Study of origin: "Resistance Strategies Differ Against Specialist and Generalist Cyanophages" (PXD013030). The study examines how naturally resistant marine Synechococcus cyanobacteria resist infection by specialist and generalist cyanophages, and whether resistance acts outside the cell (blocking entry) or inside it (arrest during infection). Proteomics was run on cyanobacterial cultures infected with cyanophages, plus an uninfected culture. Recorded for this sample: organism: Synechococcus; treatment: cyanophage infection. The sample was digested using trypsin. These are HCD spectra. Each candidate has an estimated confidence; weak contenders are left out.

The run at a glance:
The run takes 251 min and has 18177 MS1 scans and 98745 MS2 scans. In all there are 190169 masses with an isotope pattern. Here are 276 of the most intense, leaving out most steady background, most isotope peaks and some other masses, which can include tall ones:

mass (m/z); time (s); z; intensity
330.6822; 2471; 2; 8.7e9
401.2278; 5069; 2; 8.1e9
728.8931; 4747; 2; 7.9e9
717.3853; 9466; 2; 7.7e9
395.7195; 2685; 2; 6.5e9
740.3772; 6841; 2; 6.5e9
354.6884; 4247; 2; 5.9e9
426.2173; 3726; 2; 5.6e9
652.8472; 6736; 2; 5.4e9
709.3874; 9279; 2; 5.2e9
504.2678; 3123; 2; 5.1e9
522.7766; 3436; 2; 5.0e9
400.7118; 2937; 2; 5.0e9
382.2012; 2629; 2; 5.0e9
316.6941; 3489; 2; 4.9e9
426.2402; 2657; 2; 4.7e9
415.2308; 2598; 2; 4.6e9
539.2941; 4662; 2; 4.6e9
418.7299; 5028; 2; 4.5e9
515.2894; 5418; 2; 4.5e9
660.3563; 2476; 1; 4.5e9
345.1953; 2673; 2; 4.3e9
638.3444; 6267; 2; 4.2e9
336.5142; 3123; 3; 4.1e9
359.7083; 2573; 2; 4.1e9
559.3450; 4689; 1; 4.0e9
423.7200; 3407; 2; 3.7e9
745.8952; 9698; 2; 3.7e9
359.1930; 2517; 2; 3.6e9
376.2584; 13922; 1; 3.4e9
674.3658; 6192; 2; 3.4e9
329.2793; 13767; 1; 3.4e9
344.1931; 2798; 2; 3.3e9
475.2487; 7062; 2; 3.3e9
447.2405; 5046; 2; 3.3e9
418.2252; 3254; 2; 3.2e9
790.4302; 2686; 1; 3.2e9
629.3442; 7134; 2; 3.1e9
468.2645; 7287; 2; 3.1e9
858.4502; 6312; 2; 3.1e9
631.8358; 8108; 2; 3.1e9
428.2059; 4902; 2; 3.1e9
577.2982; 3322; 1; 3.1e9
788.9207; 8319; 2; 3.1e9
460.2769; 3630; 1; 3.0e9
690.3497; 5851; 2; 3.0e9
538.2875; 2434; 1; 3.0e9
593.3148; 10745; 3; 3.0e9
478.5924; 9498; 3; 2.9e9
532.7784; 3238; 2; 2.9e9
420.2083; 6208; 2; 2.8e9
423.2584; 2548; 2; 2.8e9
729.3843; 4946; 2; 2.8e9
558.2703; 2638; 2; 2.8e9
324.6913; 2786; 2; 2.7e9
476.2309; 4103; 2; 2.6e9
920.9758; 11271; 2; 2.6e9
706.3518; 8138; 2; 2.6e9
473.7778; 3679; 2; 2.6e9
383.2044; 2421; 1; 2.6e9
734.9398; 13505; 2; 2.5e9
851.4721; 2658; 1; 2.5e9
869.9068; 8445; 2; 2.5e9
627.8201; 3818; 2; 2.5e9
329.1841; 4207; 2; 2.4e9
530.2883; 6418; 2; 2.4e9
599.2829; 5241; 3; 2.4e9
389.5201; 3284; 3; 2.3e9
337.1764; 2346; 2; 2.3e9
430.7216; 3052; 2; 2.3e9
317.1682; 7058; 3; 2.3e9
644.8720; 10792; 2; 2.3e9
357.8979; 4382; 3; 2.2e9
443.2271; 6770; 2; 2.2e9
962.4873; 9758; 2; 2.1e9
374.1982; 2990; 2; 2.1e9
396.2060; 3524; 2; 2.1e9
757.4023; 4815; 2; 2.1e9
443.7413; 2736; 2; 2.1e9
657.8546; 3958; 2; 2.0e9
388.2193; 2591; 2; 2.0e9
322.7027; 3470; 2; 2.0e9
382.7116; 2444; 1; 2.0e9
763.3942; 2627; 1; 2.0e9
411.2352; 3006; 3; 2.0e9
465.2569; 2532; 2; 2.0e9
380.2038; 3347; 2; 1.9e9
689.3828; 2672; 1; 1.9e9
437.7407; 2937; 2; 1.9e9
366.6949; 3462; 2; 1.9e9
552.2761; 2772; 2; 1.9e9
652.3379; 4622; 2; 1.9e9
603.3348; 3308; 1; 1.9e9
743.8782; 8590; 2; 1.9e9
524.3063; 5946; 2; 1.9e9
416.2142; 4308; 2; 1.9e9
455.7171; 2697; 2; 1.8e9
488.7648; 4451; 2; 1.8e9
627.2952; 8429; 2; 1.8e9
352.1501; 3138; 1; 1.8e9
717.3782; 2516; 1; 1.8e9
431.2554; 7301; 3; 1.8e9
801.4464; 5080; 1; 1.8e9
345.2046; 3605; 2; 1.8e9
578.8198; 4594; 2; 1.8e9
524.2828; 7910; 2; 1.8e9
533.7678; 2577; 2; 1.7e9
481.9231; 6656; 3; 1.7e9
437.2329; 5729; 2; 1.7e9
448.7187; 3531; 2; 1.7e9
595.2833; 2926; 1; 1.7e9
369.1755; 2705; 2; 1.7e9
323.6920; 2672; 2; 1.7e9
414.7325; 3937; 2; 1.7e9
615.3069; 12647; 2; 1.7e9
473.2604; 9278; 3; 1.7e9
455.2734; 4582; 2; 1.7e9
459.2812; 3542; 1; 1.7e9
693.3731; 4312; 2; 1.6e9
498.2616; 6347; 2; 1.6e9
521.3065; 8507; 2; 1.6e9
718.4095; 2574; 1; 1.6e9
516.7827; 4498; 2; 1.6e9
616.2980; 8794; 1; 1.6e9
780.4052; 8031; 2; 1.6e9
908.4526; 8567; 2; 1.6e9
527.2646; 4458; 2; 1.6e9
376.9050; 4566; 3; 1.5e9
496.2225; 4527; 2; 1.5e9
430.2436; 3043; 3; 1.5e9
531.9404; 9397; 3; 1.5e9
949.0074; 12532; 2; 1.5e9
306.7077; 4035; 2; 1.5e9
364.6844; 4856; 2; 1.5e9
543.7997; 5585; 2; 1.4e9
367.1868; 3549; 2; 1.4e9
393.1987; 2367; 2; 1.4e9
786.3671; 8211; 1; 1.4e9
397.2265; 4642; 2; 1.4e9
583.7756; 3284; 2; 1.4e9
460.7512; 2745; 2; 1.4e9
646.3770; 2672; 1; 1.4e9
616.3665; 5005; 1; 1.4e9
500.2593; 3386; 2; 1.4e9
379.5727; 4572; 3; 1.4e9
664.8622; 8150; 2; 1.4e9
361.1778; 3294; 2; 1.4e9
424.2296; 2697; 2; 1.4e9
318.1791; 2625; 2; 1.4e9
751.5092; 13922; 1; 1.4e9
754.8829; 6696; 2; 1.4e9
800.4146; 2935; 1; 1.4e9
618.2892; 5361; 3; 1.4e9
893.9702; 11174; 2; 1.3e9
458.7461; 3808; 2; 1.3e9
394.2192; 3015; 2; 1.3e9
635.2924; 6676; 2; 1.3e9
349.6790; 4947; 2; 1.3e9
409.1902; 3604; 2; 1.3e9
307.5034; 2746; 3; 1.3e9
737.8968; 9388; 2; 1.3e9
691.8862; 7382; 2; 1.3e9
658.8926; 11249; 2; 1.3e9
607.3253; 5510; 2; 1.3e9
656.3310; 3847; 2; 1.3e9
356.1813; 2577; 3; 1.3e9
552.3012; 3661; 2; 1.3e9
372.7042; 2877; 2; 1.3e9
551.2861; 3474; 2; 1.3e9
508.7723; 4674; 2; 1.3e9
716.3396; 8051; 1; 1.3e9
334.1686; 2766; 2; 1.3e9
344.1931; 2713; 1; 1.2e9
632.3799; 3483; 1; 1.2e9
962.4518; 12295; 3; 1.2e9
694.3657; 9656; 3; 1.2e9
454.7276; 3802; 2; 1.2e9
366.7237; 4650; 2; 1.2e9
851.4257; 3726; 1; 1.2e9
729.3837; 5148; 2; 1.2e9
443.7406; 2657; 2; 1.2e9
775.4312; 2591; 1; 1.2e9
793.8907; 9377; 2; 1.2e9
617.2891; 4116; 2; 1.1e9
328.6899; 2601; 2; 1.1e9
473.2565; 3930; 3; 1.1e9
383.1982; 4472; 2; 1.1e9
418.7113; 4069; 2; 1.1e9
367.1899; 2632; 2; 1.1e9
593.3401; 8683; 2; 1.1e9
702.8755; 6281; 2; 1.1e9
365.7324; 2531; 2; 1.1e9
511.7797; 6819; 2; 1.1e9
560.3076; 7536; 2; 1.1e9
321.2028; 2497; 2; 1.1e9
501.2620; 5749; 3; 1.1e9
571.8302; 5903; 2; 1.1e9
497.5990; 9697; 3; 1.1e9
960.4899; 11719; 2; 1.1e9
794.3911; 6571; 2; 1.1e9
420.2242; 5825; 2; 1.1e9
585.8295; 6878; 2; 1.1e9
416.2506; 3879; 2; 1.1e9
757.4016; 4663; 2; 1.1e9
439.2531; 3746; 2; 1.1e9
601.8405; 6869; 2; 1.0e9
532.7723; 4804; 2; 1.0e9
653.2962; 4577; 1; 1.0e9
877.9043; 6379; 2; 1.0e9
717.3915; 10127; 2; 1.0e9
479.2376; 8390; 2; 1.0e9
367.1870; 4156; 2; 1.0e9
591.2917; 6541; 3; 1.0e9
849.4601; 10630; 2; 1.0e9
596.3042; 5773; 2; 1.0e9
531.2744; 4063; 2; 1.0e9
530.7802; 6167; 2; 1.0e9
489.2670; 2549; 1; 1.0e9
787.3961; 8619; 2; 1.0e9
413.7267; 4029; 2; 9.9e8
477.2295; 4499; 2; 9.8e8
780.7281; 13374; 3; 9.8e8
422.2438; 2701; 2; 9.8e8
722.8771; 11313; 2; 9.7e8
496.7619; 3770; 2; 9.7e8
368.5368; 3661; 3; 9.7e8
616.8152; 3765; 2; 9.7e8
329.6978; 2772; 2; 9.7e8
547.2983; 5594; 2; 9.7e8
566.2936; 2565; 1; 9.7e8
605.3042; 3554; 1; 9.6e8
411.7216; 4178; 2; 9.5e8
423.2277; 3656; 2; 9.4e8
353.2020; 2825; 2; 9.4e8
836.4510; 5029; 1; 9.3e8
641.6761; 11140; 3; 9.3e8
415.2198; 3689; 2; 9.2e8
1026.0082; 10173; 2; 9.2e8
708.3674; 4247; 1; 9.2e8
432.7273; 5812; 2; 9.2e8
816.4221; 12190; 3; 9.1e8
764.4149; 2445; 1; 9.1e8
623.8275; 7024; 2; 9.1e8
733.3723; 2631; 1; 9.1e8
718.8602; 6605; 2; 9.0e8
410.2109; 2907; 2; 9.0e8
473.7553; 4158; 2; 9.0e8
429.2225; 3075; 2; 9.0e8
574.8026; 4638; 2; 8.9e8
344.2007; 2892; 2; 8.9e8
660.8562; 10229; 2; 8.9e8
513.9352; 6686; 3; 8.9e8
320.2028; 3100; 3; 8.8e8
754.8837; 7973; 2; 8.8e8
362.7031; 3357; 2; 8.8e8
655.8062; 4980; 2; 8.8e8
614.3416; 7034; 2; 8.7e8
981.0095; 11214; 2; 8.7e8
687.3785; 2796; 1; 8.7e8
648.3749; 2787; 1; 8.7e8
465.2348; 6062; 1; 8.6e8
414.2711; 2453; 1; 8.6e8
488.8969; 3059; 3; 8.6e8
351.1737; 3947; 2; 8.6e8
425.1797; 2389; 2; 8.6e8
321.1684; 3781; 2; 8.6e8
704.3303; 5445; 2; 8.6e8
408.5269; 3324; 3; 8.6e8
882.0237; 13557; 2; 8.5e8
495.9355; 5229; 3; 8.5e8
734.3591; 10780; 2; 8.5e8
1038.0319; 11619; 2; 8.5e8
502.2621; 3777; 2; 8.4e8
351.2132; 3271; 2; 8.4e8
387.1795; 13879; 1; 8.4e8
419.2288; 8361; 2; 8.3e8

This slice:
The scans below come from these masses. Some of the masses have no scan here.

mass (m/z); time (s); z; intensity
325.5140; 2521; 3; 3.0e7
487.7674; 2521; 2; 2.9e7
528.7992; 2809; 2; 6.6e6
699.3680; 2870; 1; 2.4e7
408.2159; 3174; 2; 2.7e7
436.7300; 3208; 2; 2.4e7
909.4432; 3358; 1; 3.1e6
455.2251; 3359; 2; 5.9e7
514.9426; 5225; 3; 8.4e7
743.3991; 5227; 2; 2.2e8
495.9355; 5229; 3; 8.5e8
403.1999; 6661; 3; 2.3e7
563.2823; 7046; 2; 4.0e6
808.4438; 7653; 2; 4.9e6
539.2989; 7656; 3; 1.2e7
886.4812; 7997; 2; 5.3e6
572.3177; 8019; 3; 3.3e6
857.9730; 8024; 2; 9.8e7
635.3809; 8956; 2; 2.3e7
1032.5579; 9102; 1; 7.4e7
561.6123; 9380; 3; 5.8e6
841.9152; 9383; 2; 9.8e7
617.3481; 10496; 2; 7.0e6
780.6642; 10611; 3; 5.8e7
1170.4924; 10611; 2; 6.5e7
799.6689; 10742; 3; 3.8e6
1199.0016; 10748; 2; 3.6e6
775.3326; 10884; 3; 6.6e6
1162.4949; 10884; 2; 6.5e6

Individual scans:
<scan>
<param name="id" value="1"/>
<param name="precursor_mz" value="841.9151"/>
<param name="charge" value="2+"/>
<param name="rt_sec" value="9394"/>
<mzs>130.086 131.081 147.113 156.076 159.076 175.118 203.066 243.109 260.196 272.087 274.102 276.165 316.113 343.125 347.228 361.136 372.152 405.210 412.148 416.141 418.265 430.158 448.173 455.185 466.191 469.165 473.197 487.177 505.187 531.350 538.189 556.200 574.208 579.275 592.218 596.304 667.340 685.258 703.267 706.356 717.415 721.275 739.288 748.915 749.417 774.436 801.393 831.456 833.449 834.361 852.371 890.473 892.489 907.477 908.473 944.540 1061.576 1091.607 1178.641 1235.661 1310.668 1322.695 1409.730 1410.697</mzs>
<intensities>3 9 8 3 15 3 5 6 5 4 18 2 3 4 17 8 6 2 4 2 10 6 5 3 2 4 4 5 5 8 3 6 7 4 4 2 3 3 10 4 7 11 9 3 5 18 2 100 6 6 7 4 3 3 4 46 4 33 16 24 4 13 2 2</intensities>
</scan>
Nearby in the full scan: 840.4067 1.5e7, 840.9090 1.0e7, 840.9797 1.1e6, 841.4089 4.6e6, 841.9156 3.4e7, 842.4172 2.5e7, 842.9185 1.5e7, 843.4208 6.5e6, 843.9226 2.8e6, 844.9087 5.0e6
Matched peaks: [(130.086, "y1-NH3+"), (131.081, "a2+"), (147.113, "y1+"), (159.076, "b2+"), (203.066, "internal DS"), (260.196, "y2+"), (274.102, "b3+"), (343.125, "b4-H2O+"), (347.228, "y3+"), (361.136, "b4+"), (405.210, "internal GSFI"), (418.265, "y4+"), (430.158, "b5-H2O+"), (487.177, "b6-H2O+"), (505.187, "b6+"), (531.350, "y5+"), (574.208, "b7-H2O+"), (592.218, "b7+"), (717.415, "y7+"), (721.275, "b8-H2O+"), (739.288, "b8+"), (774.436, "y8+"), (831.456, "y9+"), (834.361, "b9-H2O+"), (852.371, "b9+"), (944.540, "y10+"), (1091.607, "y11+"), (1178.641, "y12+"), (1235.661, "y13+"), (1322.695, "y14+"), (1409.730, "y15+")]
What it could be:
- SADSSGSFIGGGELASLK [firm, 99%]

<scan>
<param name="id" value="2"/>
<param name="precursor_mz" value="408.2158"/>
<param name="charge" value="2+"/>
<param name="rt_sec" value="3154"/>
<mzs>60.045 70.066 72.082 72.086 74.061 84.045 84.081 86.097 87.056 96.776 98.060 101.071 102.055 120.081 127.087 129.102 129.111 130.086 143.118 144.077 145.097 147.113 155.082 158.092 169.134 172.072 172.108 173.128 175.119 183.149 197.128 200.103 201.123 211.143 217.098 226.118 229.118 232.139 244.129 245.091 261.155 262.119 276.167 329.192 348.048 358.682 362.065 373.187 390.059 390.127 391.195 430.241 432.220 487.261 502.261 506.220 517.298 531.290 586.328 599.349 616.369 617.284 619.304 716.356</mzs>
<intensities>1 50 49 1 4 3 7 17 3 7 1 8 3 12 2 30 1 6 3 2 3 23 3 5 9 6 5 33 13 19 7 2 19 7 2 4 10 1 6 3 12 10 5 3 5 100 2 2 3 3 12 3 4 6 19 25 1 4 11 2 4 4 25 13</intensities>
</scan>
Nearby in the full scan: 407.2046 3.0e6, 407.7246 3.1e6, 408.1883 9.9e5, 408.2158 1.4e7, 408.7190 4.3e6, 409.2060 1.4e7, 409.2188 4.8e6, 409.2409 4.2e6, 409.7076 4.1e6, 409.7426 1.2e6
Matched peaks: [(60.045, "S immonium"), (70.066, "P immonium"), (72.082, "V immonium"), (84.045, "E-H2O immonium"), (86.097, "L/I immonium"), (102.055, "E immonium"), (158.092, "y1-NH3+"), (169.134, "a2+"), (175.119, "y1+"), (183.149, "internal PL-CO"), (197.128, "b2+"), (201.123, "internal LD-CO"), (211.143, "internal PL"), (229.118, "internal LD"), (358.682, "y6++"), (373.187, "y3-H2O+"), (391.195, "y3+"), (506.220, "y4+"), (619.304, "y5+"), (716.356, "y6+")]
What it could be:
- VPLDSER [good, 95%]

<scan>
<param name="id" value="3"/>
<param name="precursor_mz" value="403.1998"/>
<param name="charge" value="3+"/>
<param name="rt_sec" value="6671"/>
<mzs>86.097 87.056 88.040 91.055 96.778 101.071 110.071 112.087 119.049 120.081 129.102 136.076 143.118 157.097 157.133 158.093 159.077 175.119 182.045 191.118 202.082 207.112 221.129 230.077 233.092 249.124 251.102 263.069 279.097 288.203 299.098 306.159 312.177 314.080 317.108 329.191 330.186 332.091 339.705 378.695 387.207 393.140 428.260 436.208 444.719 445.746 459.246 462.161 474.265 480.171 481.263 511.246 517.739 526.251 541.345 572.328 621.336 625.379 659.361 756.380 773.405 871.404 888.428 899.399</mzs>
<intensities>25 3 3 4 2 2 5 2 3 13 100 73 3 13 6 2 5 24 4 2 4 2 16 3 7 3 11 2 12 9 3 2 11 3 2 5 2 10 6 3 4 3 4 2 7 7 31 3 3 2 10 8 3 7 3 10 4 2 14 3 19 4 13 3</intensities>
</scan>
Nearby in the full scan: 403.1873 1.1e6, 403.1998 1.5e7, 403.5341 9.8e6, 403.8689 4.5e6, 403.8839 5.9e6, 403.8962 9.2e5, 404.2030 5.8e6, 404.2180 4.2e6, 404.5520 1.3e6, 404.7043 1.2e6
Matched peaks: [(86.097, "L/I immonium"), (87.056, "N immonium"), (88.040, "D immonium"), (110.071, "H immonium"), (112.087, "R-NH3 immonium"), (120.081, "F immonium"), (129.102, "a2+"), (136.076, "Y immonium"), (157.097, "b2+"), (158.093, "y1-NH3+"), (175.119, "y1+"), (202.082, "internal NS"), (230.077, "internal DN"), (251.102, "internal YD-CO"), (279.097, "internal YD"), (299.098, "internal DNS-H2O"), (312.177, "y2+"), (317.108, "internal DNS"), (330.186, "y5++"), (378.695, "y6-NH3++"), (387.207, "y6++"), (393.140, "internal YDN"), (436.208, "y7-NH3++"), (444.719, "y7++"), (459.246, "y3+"), (480.171, "internal YDNS"), (517.739, "y8-NH3++"), (526.251, "y8++"), (572.328, "y4+"), (659.361, "y5+"), (756.380, "y6-NH3+"), (773.405, "y6+"), (871.404, "y7-NH3+"), (888.428, "y7+")]
What it could be:
- GVYDNSIFHR [firm, 99%]

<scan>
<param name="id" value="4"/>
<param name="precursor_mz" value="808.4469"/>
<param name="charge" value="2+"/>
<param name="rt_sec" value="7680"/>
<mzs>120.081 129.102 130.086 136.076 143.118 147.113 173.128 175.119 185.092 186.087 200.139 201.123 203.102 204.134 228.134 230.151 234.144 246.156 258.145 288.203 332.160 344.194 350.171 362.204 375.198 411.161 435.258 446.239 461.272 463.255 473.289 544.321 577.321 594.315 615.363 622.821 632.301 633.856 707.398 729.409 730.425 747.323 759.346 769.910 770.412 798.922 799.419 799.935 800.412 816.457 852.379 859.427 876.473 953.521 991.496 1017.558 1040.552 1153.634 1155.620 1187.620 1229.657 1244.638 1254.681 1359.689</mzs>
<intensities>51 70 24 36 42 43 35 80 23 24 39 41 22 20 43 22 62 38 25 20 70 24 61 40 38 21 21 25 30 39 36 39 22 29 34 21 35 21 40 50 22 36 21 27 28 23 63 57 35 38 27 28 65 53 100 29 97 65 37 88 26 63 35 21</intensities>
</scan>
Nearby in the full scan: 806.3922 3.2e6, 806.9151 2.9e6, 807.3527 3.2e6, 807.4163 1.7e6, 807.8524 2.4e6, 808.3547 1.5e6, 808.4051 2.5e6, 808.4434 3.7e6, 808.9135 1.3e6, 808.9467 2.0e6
Matched peaks: [(120.081, "F immonium"), (129.102, "y1-H2O+"), (130.086, "y1-NH3+"), (147.113, "y1+"), (173.128, "internal LS-CO"), (185.092, "b2-H2O+"), (200.139, "internal NL-CO"), (201.123, "internal LS"), (203.102, "b2+"), (228.134, "internal NL"), (234.144, "y2+"), (332.160, "b3-H2O+"), (344.194, "y3-H2O+"), (350.171, "b3+"), (362.204, "y3+"), (435.258, "a4+"), (461.272, "y4+"), (463.255, "b4+"), (577.321, "y10++"), (633.856, "y11++"), (707.398, "y12++"), (799.935, "precursor-NH3++"), (816.457, "y7+"), (953.521, "y8+"), (1040.552, "y9+"), (1153.634, "y10+"), (1155.620, "b10+"), (1254.681, "b11+")]
What it could be:
- TTFILSHNLQVQSK [firm, 99%]

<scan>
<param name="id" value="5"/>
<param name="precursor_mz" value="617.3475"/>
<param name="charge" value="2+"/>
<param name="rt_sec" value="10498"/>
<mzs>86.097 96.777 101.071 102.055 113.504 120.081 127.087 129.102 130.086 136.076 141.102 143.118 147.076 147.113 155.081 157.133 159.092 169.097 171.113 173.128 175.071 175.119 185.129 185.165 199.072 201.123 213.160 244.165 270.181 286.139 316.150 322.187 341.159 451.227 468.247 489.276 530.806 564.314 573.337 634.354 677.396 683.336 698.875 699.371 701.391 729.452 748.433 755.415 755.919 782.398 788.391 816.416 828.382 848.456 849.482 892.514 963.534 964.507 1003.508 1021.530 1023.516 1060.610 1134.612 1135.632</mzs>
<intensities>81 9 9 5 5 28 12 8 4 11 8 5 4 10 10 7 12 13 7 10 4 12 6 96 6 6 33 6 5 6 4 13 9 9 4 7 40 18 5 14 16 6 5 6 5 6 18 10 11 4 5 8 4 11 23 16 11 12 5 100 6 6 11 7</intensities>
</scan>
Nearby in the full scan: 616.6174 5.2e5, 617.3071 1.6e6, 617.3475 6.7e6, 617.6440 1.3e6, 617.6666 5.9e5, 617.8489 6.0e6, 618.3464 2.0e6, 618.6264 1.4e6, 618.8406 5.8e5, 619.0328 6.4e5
Matched peaks: [(86.097, "L/I immonium"), (102.055, "E immonium"), (120.081, "F immonium"), (143.118, "internal LG-CO"), (157.133, "internal AL-CO"), (171.113, "internal LG"), (175.119, "y1+"), (185.129, "internal AL"), (185.165, "a2+"), (213.160, "b2+"), (270.181, "b3+"), (286.139, "internal LGD"), (322.187, "y2+"), (451.227, "y3+"), (468.247, "b5-H2O+"), (564.314, "y4+"), (677.396, "y5+"), (748.433, "y6+"), (849.482, "y7+"), (964.507, "y8+"), (1021.530, "y9+"), (1134.612, "y10+")]
What it could be:
- VLGDTALLEFR [firm, 99%]

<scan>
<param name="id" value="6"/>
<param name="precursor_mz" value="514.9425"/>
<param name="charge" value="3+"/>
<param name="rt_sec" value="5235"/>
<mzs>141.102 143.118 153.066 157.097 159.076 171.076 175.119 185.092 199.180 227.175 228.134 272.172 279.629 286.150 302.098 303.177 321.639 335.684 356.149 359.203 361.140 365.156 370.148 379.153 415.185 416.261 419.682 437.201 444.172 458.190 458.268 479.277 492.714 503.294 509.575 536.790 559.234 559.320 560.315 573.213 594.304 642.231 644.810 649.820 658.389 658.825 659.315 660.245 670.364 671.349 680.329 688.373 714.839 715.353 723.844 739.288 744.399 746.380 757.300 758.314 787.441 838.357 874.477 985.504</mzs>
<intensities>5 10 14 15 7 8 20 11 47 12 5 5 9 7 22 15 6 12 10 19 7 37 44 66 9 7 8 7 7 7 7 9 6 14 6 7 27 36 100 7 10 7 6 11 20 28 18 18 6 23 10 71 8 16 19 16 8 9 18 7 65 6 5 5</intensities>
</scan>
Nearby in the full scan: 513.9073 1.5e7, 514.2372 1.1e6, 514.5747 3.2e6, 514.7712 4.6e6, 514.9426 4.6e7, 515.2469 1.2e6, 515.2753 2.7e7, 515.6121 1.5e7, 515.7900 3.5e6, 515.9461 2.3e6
Matched peaks: [(175.119, "y1+"), (199.180, "a2+"), (227.175, "b2+"), (272.172, "y2+"), (359.203, "y3+"), (458.268, "y4+"), (479.277, "y8++"), (536.790, "y9++"), (559.320, "y5+"), (594.304, "y10++"), (649.820, "y11-H2O++"), (658.389, "y6+"), (658.825, "y11++")]
What it could be:
- LLEDDNK[Carbamidomethyl]VTVSPR [fair, 70%]

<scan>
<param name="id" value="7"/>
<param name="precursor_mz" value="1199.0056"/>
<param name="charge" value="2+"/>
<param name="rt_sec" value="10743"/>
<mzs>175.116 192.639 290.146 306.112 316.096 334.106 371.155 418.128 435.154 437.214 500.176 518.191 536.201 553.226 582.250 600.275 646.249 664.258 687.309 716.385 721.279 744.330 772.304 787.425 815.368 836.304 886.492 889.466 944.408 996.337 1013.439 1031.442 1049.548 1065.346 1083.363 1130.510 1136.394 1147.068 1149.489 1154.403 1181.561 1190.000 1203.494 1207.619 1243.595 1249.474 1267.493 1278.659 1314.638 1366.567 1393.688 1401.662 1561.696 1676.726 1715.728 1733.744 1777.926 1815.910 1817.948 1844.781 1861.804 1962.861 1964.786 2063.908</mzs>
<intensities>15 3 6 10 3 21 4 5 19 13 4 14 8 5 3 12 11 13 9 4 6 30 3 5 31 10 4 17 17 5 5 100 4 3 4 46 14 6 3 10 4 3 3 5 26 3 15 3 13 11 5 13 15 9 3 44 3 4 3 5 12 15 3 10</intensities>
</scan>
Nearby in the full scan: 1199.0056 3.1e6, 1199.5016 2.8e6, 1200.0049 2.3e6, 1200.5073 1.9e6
Matched peaks: [(175.116, "y1+"), (290.146, "y2+"), (306.112, "a2+"), (316.096, "b2-H2O+"), (334.106, "b2+"), (371.155, "b3-CH4SO+"), (435.154, "b3+"), (437.214, "y3+"), (518.191, "b4-H2O+"), (536.201, "b4+"), (600.275, "y4+"), (646.249, "b5-H2O+"), (664.258, "b5+"), (687.309, "y5+"), (721.279, "b6+"), (744.330, "y6+"), (815.368, "y7+"), (836.304, "b7+"), (944.408, "y8+"), (996.337, "b8+"), (1013.439, "y9-H2O+"), (1031.442, "y9+"), (1083.363, "b9+"), (1130.510, "y10+"), (1136.394, "b10-H2O+"), (1154.403, "b10+"), (1190.000, "precursor-H2O++"), (1203.494, "b11-CH4SO+"), (1243.595, "y11+"), (1249.474, "b11-H2O+"), (1267.493, "b11+"), (1314.638, "y12+"), (1366.567, "b12+"), (1401.662, "y13+"), (1561.696, "y14+"), (1676.726, "y15+"), (1715.728, "y16-H2O+"), (1733.744, "y16+"), (1844.781, "y17-NH3+"), (1861.804, "y17+"), (1962.861, "y18+"), (2063.908, "y19+")]
What it could be:
- M[Oxidation]E[Carbamidomethyl]TTQGDC[Carbamidomethyl]SALVSEAGSYFDR [tentative, 60%]
- [Carbamidomethyl]-M[Oxidation]ETTQGDC[Carbamidomethyl]SALVSEAGSYFDR [speculative, 15%]
The peaks do not settle the modification site.

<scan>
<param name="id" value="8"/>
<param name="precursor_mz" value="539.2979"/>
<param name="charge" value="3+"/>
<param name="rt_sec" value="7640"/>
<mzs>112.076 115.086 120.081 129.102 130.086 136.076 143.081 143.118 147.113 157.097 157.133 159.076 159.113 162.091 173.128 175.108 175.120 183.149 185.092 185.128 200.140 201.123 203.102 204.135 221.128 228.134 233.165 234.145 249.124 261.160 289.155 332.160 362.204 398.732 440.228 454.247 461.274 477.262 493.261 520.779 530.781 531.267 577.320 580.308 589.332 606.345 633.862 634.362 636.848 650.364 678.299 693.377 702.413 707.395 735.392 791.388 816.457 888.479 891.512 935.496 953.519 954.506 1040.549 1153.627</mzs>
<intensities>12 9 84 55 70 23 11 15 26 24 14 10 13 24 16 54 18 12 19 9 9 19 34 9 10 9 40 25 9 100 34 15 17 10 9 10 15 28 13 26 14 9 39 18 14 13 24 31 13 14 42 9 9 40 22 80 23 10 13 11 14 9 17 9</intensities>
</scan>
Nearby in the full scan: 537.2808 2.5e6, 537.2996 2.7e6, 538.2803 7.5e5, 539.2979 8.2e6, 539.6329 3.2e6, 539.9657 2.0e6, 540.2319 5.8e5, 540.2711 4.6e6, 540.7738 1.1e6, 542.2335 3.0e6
The same neutral mass as scan 4, in a different charge state. Shared peaks include that scan's y4+, y7+, y8+, y9+, y10+, y10++, y11++ and y12++.
Matched peaks: [(120.081, "F immonium"), (129.102, "y1-H2O+"), (130.086, "y1-NH3+"), (147.113, "y1+"), (173.128, "internal LS-CO"), (175.108, "a2+"), (185.092, "b2-H2O+"), (200.140, "internal NL-CO"), (201.123, "internal LS"), (203.102, "b2+"), (221.128, "internal TF-CO"), (228.134, "internal NL"), (233.165, "internal FI-CO"), (234.145, "y2+"), (249.124, "internal TF"), (261.160, "internal FI"), (332.160, "b3-H2O+"), (362.204, "y3+"), (461.274, "y4+"), (477.262, "y8++"), (520.779, "y9++"), (577.320, "y10++"), (589.332, "y5+"), (633.862, "y11++"), (634.362, "y11++ isotope"), (702.413, "y6+"), (707.395, "y12++"), (735.392, "b13++"), (816.457, "y7+"), (953.519, "y8+"), (1040.549, "y9+"), (1153.627, "y10+")]
What it could be:
- TTFILSHNLQVQSK [firm, 99%]

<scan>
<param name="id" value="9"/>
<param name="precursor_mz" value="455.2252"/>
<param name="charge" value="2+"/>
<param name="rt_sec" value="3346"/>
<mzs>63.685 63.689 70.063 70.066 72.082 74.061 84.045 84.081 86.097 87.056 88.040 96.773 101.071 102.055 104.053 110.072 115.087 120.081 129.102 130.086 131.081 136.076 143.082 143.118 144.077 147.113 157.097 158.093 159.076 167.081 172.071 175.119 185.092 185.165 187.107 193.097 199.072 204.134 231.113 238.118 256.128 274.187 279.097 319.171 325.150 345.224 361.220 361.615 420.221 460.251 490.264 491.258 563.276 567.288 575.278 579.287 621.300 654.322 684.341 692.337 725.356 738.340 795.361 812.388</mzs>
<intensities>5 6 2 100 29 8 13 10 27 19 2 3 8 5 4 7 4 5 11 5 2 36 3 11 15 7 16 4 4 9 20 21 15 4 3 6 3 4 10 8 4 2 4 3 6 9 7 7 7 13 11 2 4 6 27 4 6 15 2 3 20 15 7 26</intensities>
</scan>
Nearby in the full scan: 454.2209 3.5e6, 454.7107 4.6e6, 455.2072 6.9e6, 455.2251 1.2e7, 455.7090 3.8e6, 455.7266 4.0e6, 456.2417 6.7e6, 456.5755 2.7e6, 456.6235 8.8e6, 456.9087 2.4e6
Matched peaks: [(70.066, "P immonium"), (74.061, "T immonium"), (120.081, "F immonium"), (157.097, "a2+"), (158.093, "y1-NH3+"), (167.081, "b2-H2O+"), (175.119, "y1+"), (185.092, "b2+"), (238.118, "b3-H2O+"), (256.128, "b3+"), (319.171, "y3+"), (325.150, "b4-H2O+"), (420.221, "y4+"), (567.288, "y5+"), (654.322, "y6+"), (725.356, "y7+"), (795.361, "y8-NH3+"), (812.388, "y8+")]
What it could be:
- PSASFTSGR [firm, 99%]

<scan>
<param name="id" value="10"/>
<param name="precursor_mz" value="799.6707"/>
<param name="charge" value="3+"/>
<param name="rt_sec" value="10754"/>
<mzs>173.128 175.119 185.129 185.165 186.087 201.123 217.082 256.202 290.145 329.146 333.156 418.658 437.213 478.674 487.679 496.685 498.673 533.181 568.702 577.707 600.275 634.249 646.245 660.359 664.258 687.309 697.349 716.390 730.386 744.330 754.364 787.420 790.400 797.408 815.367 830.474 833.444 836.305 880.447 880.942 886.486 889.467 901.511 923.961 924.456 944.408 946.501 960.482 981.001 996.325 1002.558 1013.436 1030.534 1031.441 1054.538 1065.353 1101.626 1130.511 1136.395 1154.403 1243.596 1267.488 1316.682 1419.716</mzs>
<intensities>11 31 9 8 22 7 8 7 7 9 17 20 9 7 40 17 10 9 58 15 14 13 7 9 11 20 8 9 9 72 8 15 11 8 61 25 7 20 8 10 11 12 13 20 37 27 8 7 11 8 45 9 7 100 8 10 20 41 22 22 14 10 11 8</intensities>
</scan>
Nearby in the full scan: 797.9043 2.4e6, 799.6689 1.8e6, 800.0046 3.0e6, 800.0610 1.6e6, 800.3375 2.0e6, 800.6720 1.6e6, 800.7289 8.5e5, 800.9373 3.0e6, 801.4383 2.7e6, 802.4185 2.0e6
Matched peaks: [(175.119, "y1+"), (185.129, "internal AL"), (186.087, "internal QG"), (217.082, "internal SE"), (290.145, "y2+"), (437.213, "y3+"), (600.275, "y4+"), (646.245, "b5-H2O+"), (664.258, "b5+"), (687.309, "y5+"), (744.330, "y6+"), (815.367, "y7+"), (836.305, "b7+"), (944.408, "y8+"), (996.325, "b8+"), (1013.436, "y9-H2O+"), (1031.441, "y9+"), (1065.353, "b9-H2O+"), (1130.511, "y10+"), (1136.395, "b10-H2O+"), (1154.403, "b10+"), (1243.596, "y11+"), (1267.488, "b11+")]
What it could be:
- M[Oxidation]E[Carbamidomethyl]TTQGDC[Carbamidomethyl]SALVSEAGSYFDR [tentative, 40%]
- M[Oxidation]ETTQGD[Carbamidomethyl]C[Carbamidomethyl]SALVSEAGSYFDR [speculative, 15%]
The peaks do not settle the modification site.

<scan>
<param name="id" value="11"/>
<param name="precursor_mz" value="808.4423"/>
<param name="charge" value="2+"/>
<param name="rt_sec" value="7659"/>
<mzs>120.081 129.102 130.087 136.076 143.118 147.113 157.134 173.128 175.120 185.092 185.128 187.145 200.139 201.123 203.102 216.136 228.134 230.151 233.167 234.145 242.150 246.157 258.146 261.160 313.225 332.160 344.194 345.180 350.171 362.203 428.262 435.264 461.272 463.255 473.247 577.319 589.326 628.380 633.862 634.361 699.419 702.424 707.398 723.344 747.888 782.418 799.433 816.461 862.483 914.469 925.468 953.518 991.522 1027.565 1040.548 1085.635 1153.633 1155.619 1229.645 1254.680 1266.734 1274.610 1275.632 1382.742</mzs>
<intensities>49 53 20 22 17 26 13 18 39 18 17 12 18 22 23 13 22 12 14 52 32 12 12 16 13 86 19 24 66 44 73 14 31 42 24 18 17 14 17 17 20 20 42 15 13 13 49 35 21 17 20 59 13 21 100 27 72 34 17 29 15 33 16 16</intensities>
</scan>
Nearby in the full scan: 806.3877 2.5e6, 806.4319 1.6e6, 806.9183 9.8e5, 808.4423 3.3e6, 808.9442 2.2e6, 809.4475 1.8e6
The same neutral mass as scan 8, in a different charge state and at about the same time. Shared peaks include that scan's y5+, y7+, y8+, y9+, y10+, y10++, y11++ and y12++.
Matched peaks: [(120.081, "F immonium"), (129.102, "y1-H2O+"), (130.087, "y1-NH3+"), (147.113, "y1+"), (173.128, "internal LS-CO"), (185.092, "b2-H2O+"), (200.139, "internal NL-CO"), (201.123, "internal LS"), (203.102, "b2+"), (216.136, "y2-H2O+"), (228.134, "internal NL"), (233.167, "internal FI-CO"), (234.145, "y2+"), (242.150, "internal LQ"), (261.160, "internal FI"), (332.160, "b3-H2O+"), (344.194, "y3-H2O+"), (345.180, "y3-NH3+"), (350.171, "b3+"), (362.203, "y3+"), (461.272, "y4+"), (463.255, "b4+"), (577.319, "y10++"), (589.326, "y5+"), (633.862, "y11++"), (634.361, "y11++ isotope"), (707.398, "y12++"), (782.418, "b7-H2O+"), (799.433, "precursor-H2O++"), (816.461, "y7+"), (914.469, "b8+"), (953.518, "y8+"), (1027.565, "b9+"), (1040.548, "y9+"), (1153.633, "y10+"), (1155.619, "b10+"), (1254.680, "b11+"), (1382.742, "b12+")]
What it could be:
- TTFILSHNLQVQSK [firm, 99%]

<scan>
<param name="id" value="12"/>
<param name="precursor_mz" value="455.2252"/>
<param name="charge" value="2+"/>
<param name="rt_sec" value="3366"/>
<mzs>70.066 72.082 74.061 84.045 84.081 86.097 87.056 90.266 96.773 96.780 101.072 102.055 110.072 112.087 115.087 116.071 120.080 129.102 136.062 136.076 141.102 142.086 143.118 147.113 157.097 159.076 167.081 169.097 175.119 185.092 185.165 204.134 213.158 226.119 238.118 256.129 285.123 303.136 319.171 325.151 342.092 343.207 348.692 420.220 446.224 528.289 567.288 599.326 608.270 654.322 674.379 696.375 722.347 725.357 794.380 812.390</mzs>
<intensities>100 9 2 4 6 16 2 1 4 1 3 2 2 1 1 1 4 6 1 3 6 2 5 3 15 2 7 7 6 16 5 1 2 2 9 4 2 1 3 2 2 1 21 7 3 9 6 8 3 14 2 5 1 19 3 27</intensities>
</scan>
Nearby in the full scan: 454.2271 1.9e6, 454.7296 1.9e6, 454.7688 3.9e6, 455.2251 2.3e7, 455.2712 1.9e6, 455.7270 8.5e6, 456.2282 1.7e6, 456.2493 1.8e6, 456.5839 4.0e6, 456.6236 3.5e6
Same precursor as scan 9 and at about the same time. The peaks in common include scan 9's b3+, y1+, y3+, y4+, y5+, y6+, y7+ and y8+.
Matched peaks: [(70.066, "P immonium"), (74.061, "T immonium"), (112.087, "R-NH3 immonium"), (120.080, "F immonium"), (157.097, "a2+"), (159.076, "internal SA"), (167.081, "b2-H2O+"), (175.119, "y1+"), (185.092, "b2+"), (238.118, "b3-H2O+"), (256.129, "b3+"), (319.171, "y3+"), (325.151, "b4-H2O+"), (420.220, "y4+"), (446.224, "precursor-H2O++"), (567.288, "y5+"), (654.322, "y6+"), (725.357, "y7+"), (794.380, "y8-H2O+"), (812.390, "y8+")]
What it could be:
- PSASFTSGR [firm, 99%]

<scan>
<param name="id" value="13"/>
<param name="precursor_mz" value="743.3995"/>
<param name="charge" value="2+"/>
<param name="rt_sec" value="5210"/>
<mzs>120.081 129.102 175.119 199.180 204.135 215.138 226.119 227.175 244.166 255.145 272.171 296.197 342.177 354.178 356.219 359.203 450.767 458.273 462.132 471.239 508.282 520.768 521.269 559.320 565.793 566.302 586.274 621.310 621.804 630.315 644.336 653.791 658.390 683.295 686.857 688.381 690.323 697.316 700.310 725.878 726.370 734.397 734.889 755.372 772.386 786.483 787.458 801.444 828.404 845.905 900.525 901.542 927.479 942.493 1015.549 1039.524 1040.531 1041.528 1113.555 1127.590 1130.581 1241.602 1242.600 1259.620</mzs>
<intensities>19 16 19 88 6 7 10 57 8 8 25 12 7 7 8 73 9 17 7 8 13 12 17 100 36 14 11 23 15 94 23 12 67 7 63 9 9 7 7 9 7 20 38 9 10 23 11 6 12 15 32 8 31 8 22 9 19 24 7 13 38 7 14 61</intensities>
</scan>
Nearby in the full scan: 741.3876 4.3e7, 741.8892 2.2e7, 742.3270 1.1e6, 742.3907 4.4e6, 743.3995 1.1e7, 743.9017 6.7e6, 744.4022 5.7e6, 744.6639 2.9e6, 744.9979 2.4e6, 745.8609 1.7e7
Matched peaks: [(175.119, "y1+"), (199.180, "a2+"), (227.175, "b2+"), (255.145, "y2-NH3+"), (272.171, "y2+"), (342.177, "y3-NH3+"), (356.219, "b3+"), (359.203, "y3+"), (450.767, "y8++"), (458.273, "y4+"), (508.282, "y9++"), (559.320, "y5+"), (565.793, "y10++"), (586.274, "b5+"), (621.310, "y11-H2O++"), (621.804, "y11-NH3++"), (630.315, "y11++"), (658.390, "y6+"), (686.857, "y12++"), (700.310, "b6+"), (734.397, "precursor-H2O++"), (734.889, "precursor-NH3++"), (786.483, "y7+"), (828.404, "b7+"), (900.525, "y8+"), (927.479, "b8+"), (1015.549, "y9+"), (1113.555, "y10-NH3+"), (1127.590, "b10+"), (1130.581, "y10+"), (1241.602, "y11-H2O+"), (1242.600, "y11-NH3+"), (1259.620, "y11+")]
What it could be:
- LLEDDNKVTVSPR [firm, 99%]

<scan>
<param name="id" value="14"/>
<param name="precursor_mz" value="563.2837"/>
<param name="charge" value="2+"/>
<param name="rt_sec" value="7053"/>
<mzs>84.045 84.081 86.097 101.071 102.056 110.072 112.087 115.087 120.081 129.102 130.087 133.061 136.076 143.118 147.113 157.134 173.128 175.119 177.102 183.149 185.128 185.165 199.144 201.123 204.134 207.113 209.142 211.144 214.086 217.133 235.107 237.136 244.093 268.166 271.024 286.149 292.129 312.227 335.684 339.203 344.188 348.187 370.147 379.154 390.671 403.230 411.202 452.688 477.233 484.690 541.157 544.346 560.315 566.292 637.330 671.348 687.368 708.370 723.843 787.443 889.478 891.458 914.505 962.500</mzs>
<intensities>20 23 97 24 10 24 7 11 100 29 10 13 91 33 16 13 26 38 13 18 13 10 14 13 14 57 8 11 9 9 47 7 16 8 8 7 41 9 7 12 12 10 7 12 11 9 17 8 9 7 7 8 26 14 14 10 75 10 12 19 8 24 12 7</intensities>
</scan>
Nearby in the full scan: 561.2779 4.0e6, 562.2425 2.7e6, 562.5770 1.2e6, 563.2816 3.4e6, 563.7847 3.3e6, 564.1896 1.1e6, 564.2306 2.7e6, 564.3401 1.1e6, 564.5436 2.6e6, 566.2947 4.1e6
Matched peaks: [(84.045, "E-H2O immonium"), (84.081, "K-NH3 immonium"), (86.097, "L/I immonium"), (102.056, "E immonium"), (120.081, "F immonium"), (129.102, "y1-H2O+"), (130.087, "y1-NH3+"), (136.076, "Y immonium"), (147.113, "y1+"), (183.149, "internal PL-CO"), (207.113, "a2+"), (211.144, "internal PL"), (235.107, "b2+"), (244.093, "internal EN"), (292.129, "b3+"), (344.188, "y6++"), (348.187, "y3+"), (477.233, "y4+"), (687.368, "y6+"), (891.458, "y8+"), (962.500, "y9+")]
What it could be:
- YAGFPLENSK [firm, 99%]

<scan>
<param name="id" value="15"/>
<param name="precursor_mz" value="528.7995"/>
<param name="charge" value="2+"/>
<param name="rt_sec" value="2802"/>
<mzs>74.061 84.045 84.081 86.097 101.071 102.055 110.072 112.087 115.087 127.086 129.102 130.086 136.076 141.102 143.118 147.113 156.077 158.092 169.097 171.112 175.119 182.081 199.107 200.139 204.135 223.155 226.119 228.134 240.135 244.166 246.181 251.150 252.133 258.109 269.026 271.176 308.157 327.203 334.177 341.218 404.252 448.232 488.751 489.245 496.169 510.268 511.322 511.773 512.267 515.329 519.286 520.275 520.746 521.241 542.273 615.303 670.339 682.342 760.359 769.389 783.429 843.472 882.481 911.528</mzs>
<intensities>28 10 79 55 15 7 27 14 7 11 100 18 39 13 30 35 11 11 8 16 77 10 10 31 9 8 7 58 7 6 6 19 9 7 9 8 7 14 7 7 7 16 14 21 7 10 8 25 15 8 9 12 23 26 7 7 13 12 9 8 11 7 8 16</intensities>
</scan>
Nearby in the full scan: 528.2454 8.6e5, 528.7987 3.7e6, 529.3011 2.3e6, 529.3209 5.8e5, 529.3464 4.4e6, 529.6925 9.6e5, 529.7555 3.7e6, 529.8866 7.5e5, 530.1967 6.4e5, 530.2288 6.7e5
Matched peaks: [(84.045, "E-H2O immonium"), (86.097, "L/I immonium"), (101.071, "Q immonium"), (102.055, "E immonium"), (112.087, "R-NH3 immonium"), (158.092, "y1-NH3+"), (175.119, "y1+"), (271.176, "y2-NH3+"), (515.329, "y4+"), (542.273, "b4+"), (670.339, "b5+"), (769.389, "b6+"), (843.472, "y7+"), (882.481, "b7+")]
What it could be:
- [Carbamidomethyl]-RAQEQVLR [tentative, 50%]
- RAQE[Carbamidomethyl]QVLR [speculative, 5%]
The peaks do not settle the modification site.

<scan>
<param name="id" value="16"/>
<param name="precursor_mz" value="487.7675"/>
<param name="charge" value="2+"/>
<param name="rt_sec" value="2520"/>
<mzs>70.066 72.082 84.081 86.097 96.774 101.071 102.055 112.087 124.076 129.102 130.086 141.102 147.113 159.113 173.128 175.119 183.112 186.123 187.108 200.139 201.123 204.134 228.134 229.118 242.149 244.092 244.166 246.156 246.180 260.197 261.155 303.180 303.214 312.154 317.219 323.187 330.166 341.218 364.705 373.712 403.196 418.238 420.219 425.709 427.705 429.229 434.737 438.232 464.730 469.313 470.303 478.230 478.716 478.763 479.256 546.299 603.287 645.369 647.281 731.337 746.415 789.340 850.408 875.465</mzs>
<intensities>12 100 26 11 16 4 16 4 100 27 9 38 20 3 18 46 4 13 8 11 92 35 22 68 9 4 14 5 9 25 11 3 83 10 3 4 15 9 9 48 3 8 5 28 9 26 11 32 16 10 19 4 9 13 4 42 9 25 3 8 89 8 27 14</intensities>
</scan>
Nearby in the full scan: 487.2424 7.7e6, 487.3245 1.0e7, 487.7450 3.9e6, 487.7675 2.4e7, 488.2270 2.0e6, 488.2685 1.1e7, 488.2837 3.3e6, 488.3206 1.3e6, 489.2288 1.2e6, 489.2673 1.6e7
Matched peaks: [(72.082, "V immonium"), (84.081, "K-NH3 immonium"), (101.071, "Q immonium"), (102.055, "E immonium"), (112.087, "R-NH3 immonium"), (175.119, "y1+"), (200.139, "internal VQ-CO"), (201.123, "a2+"), (228.134, "internal VQ"), (229.118, "b2+"), (244.092, "internal QD"), (303.214, "y2+"), (312.154, "b3-H2O+"), (323.187, "y5++"), (330.166, "b3+"), (364.705, "y6-H2O++"), (373.712, "y6++"), (418.238, "y3+"), (429.229, "b4+"), (438.232, "y7++"), (478.763, "precursor-H2O++"), (479.256, "precursor-NH3++"), (546.299, "y4+"), (645.369, "y5+"), (746.415, "y6+"), (875.465, "y7+")]
What it could be:
- VETVQDKR [firm, 99%]

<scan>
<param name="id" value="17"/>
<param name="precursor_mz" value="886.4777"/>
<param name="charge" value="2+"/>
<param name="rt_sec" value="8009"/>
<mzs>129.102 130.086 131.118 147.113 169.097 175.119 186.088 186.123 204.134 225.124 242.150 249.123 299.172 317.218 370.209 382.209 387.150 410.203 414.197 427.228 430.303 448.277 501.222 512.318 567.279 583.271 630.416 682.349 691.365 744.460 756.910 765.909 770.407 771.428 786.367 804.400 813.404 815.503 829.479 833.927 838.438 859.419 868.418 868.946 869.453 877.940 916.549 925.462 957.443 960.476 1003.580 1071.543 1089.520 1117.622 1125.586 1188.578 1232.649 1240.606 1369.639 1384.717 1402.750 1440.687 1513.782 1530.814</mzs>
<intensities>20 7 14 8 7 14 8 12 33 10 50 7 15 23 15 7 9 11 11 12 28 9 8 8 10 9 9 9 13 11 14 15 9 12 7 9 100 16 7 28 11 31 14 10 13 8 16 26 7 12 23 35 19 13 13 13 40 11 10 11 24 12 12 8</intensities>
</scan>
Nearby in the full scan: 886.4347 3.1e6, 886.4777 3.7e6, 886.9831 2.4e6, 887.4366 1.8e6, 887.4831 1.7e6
Matched peaks: -
What it could be: unknown

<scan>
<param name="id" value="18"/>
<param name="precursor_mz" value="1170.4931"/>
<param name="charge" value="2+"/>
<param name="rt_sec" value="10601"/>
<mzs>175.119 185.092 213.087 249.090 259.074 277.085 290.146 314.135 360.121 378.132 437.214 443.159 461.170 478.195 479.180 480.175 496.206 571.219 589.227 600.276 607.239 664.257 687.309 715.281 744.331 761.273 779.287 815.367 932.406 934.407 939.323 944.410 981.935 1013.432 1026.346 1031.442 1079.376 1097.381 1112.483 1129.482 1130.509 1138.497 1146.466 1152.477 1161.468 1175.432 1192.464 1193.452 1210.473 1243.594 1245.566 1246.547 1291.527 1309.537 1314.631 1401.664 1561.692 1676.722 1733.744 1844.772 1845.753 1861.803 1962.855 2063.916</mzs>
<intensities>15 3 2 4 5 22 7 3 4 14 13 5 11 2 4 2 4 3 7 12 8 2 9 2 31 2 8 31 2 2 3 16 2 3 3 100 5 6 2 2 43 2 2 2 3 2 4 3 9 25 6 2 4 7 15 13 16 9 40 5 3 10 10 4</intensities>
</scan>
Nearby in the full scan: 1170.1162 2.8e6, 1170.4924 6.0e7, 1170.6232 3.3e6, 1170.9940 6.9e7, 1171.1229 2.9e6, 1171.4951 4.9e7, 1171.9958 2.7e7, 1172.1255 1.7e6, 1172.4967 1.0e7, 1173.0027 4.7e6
Matched peaks: [(175.119, "y1+"), (213.087, "b2-CH4SO+"), (249.090, "a2+"), (259.074, "b2-H2O+"), (277.085, "b2+"), (290.146, "y2+"), (314.135, "b3-CH4SO+"), (360.121, "b3-H2O+"), (378.132, "b3+"), (437.214, "y3+"), (461.170, "b4-H2O+"), (479.180, "b4+"), (589.227, "b5-H2O+"), (600.276, "y4+"), (607.239, "b5+"), (664.257, "b6+"), (687.309, "y5+"), (744.331, "y6+"), (761.273, "b7-H2O+"), (779.287, "b7+"), (815.367, "y7+"), (939.323, "b8+"), (944.410, "y8+"), (981.935, "y18++"), (1013.432, "y9-H2O+"), (1026.346, "b9+"), (1031.442, "y9+"), (1079.376, "b10-H2O+"), (1097.381, "b10+"), (1130.509, "y10+"), (1138.497, "precursor-CH4SO++"), (1146.466, "b11-CH4SO+"), (1192.464, "b11-H2O+"), (1193.452, "b11-NH3+"), (1210.473, "b11+"), (1243.594, "y11+"), (1291.527, "b12-H2O+"), (1309.537, "b12+"), (1314.631, "y12+"), (1401.664, "y13+"), (1561.692, "y14+"), (1676.722, "y15+"), (1733.744, "y16+"), (1844.772, "y17-NH3+"), (1861.803, "y17+"), (1962.855, "y18+")]
What it could be:
- M[Oxidation]ETTQGDC[Carbamidomethyl]SALVSEAGSYFDR [firm, 99%]

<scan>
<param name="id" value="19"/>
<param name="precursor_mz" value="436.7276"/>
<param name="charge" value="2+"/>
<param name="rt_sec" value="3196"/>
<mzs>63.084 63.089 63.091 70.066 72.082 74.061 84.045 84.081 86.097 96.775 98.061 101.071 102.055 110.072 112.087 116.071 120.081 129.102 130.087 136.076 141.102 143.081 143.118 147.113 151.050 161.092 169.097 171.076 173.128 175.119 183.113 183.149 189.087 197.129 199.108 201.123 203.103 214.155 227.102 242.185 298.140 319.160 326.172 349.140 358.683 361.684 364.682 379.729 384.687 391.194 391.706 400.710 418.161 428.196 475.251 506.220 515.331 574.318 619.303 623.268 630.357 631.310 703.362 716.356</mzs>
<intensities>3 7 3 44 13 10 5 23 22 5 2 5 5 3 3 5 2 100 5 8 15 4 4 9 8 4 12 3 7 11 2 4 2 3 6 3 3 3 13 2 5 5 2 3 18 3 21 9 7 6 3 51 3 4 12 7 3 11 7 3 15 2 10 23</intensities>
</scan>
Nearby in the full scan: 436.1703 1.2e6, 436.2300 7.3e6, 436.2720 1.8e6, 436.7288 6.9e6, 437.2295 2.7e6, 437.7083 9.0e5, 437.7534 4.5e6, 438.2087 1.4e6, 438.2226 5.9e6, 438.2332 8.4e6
Against scan 2, this peptide measures about 57.02 Da heavier. The peaks in common include scan 2's y1+, y3+, y4+, y5+, y6+ and y6++.
Matched peaks: [(70.066, "P immonium"), (72.082, "V immonium"), (84.045, "E-H2O immonium"), (86.097, "L/I immonium"), (102.055, "E immonium"), (112.087, "R-NH3 immonium"), (129.102, "a1+"), (175.119, "y1+"), (326.172, "internal PLD"), (358.683, "y6++"), (391.194, "y3+"), (506.220, "y4+"), (619.303, "y5+"), (716.356, "y6+")]
What it could be:
- [Carbamidomethyl]-VPLDSER [fair, 75%]

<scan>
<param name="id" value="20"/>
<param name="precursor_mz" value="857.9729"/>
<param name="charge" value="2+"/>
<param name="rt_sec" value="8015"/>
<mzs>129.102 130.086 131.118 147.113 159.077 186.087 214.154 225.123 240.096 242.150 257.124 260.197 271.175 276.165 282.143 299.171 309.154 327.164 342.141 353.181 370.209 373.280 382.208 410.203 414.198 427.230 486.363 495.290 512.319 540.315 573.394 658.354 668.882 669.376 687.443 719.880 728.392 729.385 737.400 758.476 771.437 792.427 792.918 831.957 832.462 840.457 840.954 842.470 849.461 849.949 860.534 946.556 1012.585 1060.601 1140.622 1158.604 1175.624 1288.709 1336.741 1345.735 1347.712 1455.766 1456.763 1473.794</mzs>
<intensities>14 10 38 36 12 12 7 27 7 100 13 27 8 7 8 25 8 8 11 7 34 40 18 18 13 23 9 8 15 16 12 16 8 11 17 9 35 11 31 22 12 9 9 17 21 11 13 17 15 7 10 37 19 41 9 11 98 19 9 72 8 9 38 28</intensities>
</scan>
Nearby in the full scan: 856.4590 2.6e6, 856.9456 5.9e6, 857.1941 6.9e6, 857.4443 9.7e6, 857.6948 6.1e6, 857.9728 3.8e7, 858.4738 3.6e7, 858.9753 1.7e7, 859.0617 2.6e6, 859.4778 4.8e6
Matched peaks: [(129.102, "y1-H2O+"), (130.086, "y1-NH3+"), (147.113, "y1+"), (186.087, "internal QG"), (214.154, "a2+"), (225.123, "b2-NH3+"), (242.150, "b2+"), (257.124, "internal QQ"), (260.197, "y2+"), (299.171, "internal QGI"), (353.181, "b3-NH3+"), (370.209, "b3+"), (373.280, "y3+"), (410.203, "b4-NH3+"), (414.198, "internal QGID"), (427.230, "b4+"), (486.363, "y4+"), (512.319, "a5+"), (540.315, "b5+"), (573.394, "y5+"), (687.443, "y6+"), (728.392, "y14-H2O++"), (737.400, "y14++"), (758.476, "y7+"), (792.427, "y15-H2O++"), (792.918, "y15-NH3++"), (849.461, "precursor-NH3++"), (946.556, "y9+"), (1060.601, "y10+"), (1158.604, "y11-NH3+"), (1175.624, "y11+"), (1288.709, "y12+"), (1345.735, "y13+"), (1456.763, "y14-NH3+"), (1473.794, "y14+")]
What it could be:
- LQQGIDNSTANSILIK [firm, 99%]

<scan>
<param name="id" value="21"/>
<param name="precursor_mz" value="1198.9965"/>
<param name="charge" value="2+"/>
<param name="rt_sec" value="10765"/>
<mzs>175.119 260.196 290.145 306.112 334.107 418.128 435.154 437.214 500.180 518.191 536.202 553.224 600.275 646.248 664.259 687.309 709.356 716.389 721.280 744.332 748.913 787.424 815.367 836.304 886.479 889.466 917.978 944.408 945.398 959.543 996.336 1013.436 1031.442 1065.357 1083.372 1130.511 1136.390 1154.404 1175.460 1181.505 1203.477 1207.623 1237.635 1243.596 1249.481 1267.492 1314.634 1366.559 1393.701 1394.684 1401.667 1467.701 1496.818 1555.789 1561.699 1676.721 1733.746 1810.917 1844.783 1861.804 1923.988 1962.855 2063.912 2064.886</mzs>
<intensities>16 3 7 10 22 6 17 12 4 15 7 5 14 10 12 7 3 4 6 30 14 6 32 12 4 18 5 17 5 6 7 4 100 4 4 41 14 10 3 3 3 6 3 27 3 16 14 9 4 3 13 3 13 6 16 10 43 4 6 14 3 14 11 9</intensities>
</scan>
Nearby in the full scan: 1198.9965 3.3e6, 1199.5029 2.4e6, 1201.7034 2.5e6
Relative to scan 18, the neutral mass is about 57.01 Da heavier. Shared peaks include that scan's y11+, y12+, y13+, y14+, y15+, y16+, y17+ and y18+. Moved by the same mass: scan 18's b5+ to 664.259, b6+ to 721.280, b7+ to 836.304, b8+ to 996.336, b9+ to 1083.372.
Matched peaks: [(175.119, "y1+"), (290.145, "y2+"), (306.112, "a2+"), (334.107, "b2+"), (435.154, "b3+"), (437.214, "y3+"), (518.191, "b4-H2O+"), (536.202, "b4+"), (600.275, "y4+"), (646.248, "b5-H2O+"), (664.259, "b5+"), (687.309, "y5+"), (721.280, "b6+"), (744.332, "y6+"), (815.367, "y7+"), (836.304, "b7+"), (944.408, "y8+"), (996.336, "b8+"), (1013.436, "y9-H2O+"), (1031.442, "y9+"), (1065.357, "b9-H2O+"), (1083.372, "b9+"), (1130.511, "y10+"), (1136.390, "b10-H2O+"), (1154.404, "b10+"), (1243.596, "y11+"), (1249.481, "b11-H2O+"), (1267.492, "b11+"), (1314.634, "y12+"), (1366.559, "b12+"), (1401.667, "y13+"), (1561.699, "y14+"), (1676.721, "y15+"), (1733.746, "y16+"), (1844.783, "y17-NH3+"), (1861.804, "y17+"), (1962.855, "y18+"), (2063.912, "y19+")]
What it could be:
- M[Oxidation]E[Carbamidomethyl]TTQGDC[Carbamidomethyl]SALVSEAGSYFDR [tentative, 55%]
- [Carbamidomethyl]-M[Oxidation]ETTQGDC[Carbamidomethyl]SALVSEAGSYFDR [speculative, 20%]
The peaks do not settle the modification site.

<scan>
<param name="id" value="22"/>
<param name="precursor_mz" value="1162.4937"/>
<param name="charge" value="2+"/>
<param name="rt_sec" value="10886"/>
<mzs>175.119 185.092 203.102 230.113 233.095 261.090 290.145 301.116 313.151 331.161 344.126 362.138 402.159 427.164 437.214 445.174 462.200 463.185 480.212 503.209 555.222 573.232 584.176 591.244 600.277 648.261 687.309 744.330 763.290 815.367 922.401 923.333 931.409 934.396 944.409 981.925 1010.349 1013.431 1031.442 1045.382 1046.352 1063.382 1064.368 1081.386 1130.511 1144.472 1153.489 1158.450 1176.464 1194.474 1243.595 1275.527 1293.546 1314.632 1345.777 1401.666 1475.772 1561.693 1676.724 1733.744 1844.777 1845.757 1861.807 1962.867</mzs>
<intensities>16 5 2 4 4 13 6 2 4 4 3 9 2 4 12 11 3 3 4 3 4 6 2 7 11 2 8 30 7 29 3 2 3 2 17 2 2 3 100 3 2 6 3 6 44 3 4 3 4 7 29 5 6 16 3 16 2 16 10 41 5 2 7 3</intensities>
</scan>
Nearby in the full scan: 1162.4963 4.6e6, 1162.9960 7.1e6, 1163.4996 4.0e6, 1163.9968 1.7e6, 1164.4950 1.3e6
Compared with scan 18, this peptide measures about 16.00 Da lighter. Shared peaks include that scan's y11+, y12+, y13+, y14+, y15+, y16+, y17+ and y18++. Moved by the same mass: that scan's b2+ to 261.090, b3+ to 362.138, b4+ to 463.185, b5+ to 591.244, b6+ to 648.261.
Matched peaks: [(175.119, "y1+"), (185.092, "internal TT-H2O"), (203.102, "internal TT"), (230.113, "internal TQ"), (233.095, "a2+"), (261.090, "b2+"), (290.145, "y2+"), (301.116, "internal QGD"), (313.151, "internal TTQ-H2O"), (331.161, "internal TTQ"), (344.126, "b3-H2O+"), (362.138, "b3+"), (402.159, "internal TQGD"), (437.214, "y3+"), (445.174, "b4-H2O+"), (463.185, "b4+"), (573.232, "b5-H2O+"), (591.244, "b5+"), (600.277, "y4+"), (648.261, "b6+"), (687.309, "y5+"), (744.330, "y6+"), (763.290, "b7+"), (815.367, "y7+"), (922.401, "y17-H2O++"), (931.409, "y17++"), (944.409, "y8+"), (981.925, "y18++"), (1010.349, "b9+"), (1013.431, "y9-H2O+"), (1031.442, "y9+"), (1063.382, "b10-H2O+"), (1064.368, "b10-NH3+"), (1081.386, "b10+"), (1130.511, "y10+"), (1153.489, "precursor-H2O++"), (1176.464, "b11-H2O+"), (1194.474, "b11+"), (1243.595, "y11+"), (1275.527, "b12-H2O+"), (1293.546, "b12+"), (1314.632, "y12+"), (1401.666, "y13+"), (1561.693, "y14+"), (1676.724, "y15+"), (1733.744, "y16+"), (1844.777, "y17-NH3+"), (1861.807, "y17+")]
What it could be:
- METTQGDC[Carbamidomethyl]SALVSEAGSYFDR [firm, 99%]

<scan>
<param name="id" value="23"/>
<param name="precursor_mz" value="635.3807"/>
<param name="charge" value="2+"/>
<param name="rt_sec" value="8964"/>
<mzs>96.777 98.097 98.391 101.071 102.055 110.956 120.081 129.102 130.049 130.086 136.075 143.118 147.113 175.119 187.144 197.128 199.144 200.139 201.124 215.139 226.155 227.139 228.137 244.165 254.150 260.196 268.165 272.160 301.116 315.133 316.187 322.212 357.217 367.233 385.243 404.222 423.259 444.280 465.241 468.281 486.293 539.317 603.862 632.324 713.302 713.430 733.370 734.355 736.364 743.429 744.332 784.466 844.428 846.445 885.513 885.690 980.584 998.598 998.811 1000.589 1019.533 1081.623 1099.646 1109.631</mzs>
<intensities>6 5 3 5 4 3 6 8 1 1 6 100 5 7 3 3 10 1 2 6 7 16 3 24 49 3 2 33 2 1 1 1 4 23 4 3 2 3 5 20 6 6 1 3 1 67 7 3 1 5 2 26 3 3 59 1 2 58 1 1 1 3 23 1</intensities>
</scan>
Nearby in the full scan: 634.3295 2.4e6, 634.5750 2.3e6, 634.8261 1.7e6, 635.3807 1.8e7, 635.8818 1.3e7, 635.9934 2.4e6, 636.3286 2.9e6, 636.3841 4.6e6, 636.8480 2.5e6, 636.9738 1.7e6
Matched peaks: [(143.118, "a1+"), (175.119, "y1+"), (187.144, "internal TL-CO"), (197.128, "internal PV"), (201.124, "internal LS"), (215.139, "internal TL"), (244.165, "a2+"), (254.150, "b2-H2O+"), (268.165, "internal APV"), (272.160, "b2+"), (316.187, "internal TLT"), (357.217, "y7++"), (367.233, "b3-H2O+"), (385.243, "b3+"), (404.222, "y4+"), (468.281, "b4-H2O+"), (486.293, "b4+"), (539.317, "b5-H2O+"), (713.430, "y7+"), (784.466, "y8+"), (885.513, "y9+"), (980.584, "y10-H2O+"), (998.598, "y10+"), (1099.646, "y11+")]
What it could be:
- [Carbamidomethyl]-ITLTAPVLSAAR [fair, 80%]

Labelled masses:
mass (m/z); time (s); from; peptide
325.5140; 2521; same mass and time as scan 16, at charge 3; VETVQDKR
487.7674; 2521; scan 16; VETVQDKR
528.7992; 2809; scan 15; [Carbamidomethyl]-RAQEQVLR (uncertain)
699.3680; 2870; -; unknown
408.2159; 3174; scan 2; VPLDSER
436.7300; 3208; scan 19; [Carbamidomethyl]-VPLDSER (uncertain)
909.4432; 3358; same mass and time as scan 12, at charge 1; PSASFTSGR
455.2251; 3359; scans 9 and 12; PSASFTSGR
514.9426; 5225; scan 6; LLEDDNK[Carbamidomethyl]VTVSPR (uncertain)
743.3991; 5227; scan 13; LLEDDNKVTVSPR
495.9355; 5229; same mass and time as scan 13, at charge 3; LLEDDNKVTVSPR
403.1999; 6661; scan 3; GVYDNSIFHR
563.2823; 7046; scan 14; YAGFPLENSK
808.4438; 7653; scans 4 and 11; TTFILSHNLQVQSK
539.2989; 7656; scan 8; TTFILSHNLQVQSK
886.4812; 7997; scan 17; unknown
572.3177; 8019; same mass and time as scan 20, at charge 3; LQQGIDNSTANSILIK
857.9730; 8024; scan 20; LQQGIDNSTANSILIK
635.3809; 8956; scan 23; [Carbamidomethyl]-ITLTAPVLSAAR (uncertain)
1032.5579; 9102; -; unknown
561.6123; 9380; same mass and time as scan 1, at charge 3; SADSSGSFIGGGELASLK
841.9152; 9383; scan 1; SADSSGSFIGGGELASLK
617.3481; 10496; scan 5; VLGDTALLEFR
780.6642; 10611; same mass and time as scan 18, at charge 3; M[Oxidation]ETTQGDC[Carbamidomethyl]SALVSEAGSYFDR
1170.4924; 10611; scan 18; M[Oxidation]ETTQGDC[Carbamidomethyl]SALVSEAGSYFDR
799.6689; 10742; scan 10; M[Oxidation]E[Carbamidomethyl]TTQGDC[Carbamidomethyl]SALVSEAGSYFDR (only a guess)
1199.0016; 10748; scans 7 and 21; M[Oxidation]E[Carbamidomethyl]TTQGDC[Carbamidomethyl]SALVSEAGSYFDR (uncertain)
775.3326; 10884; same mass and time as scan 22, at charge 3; METTQGDC[Carbamidomethyl]SALVSEAGSYFDR
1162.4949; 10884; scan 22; METTQGDC[Carbamidomethyl]SALVSEAGSYFDR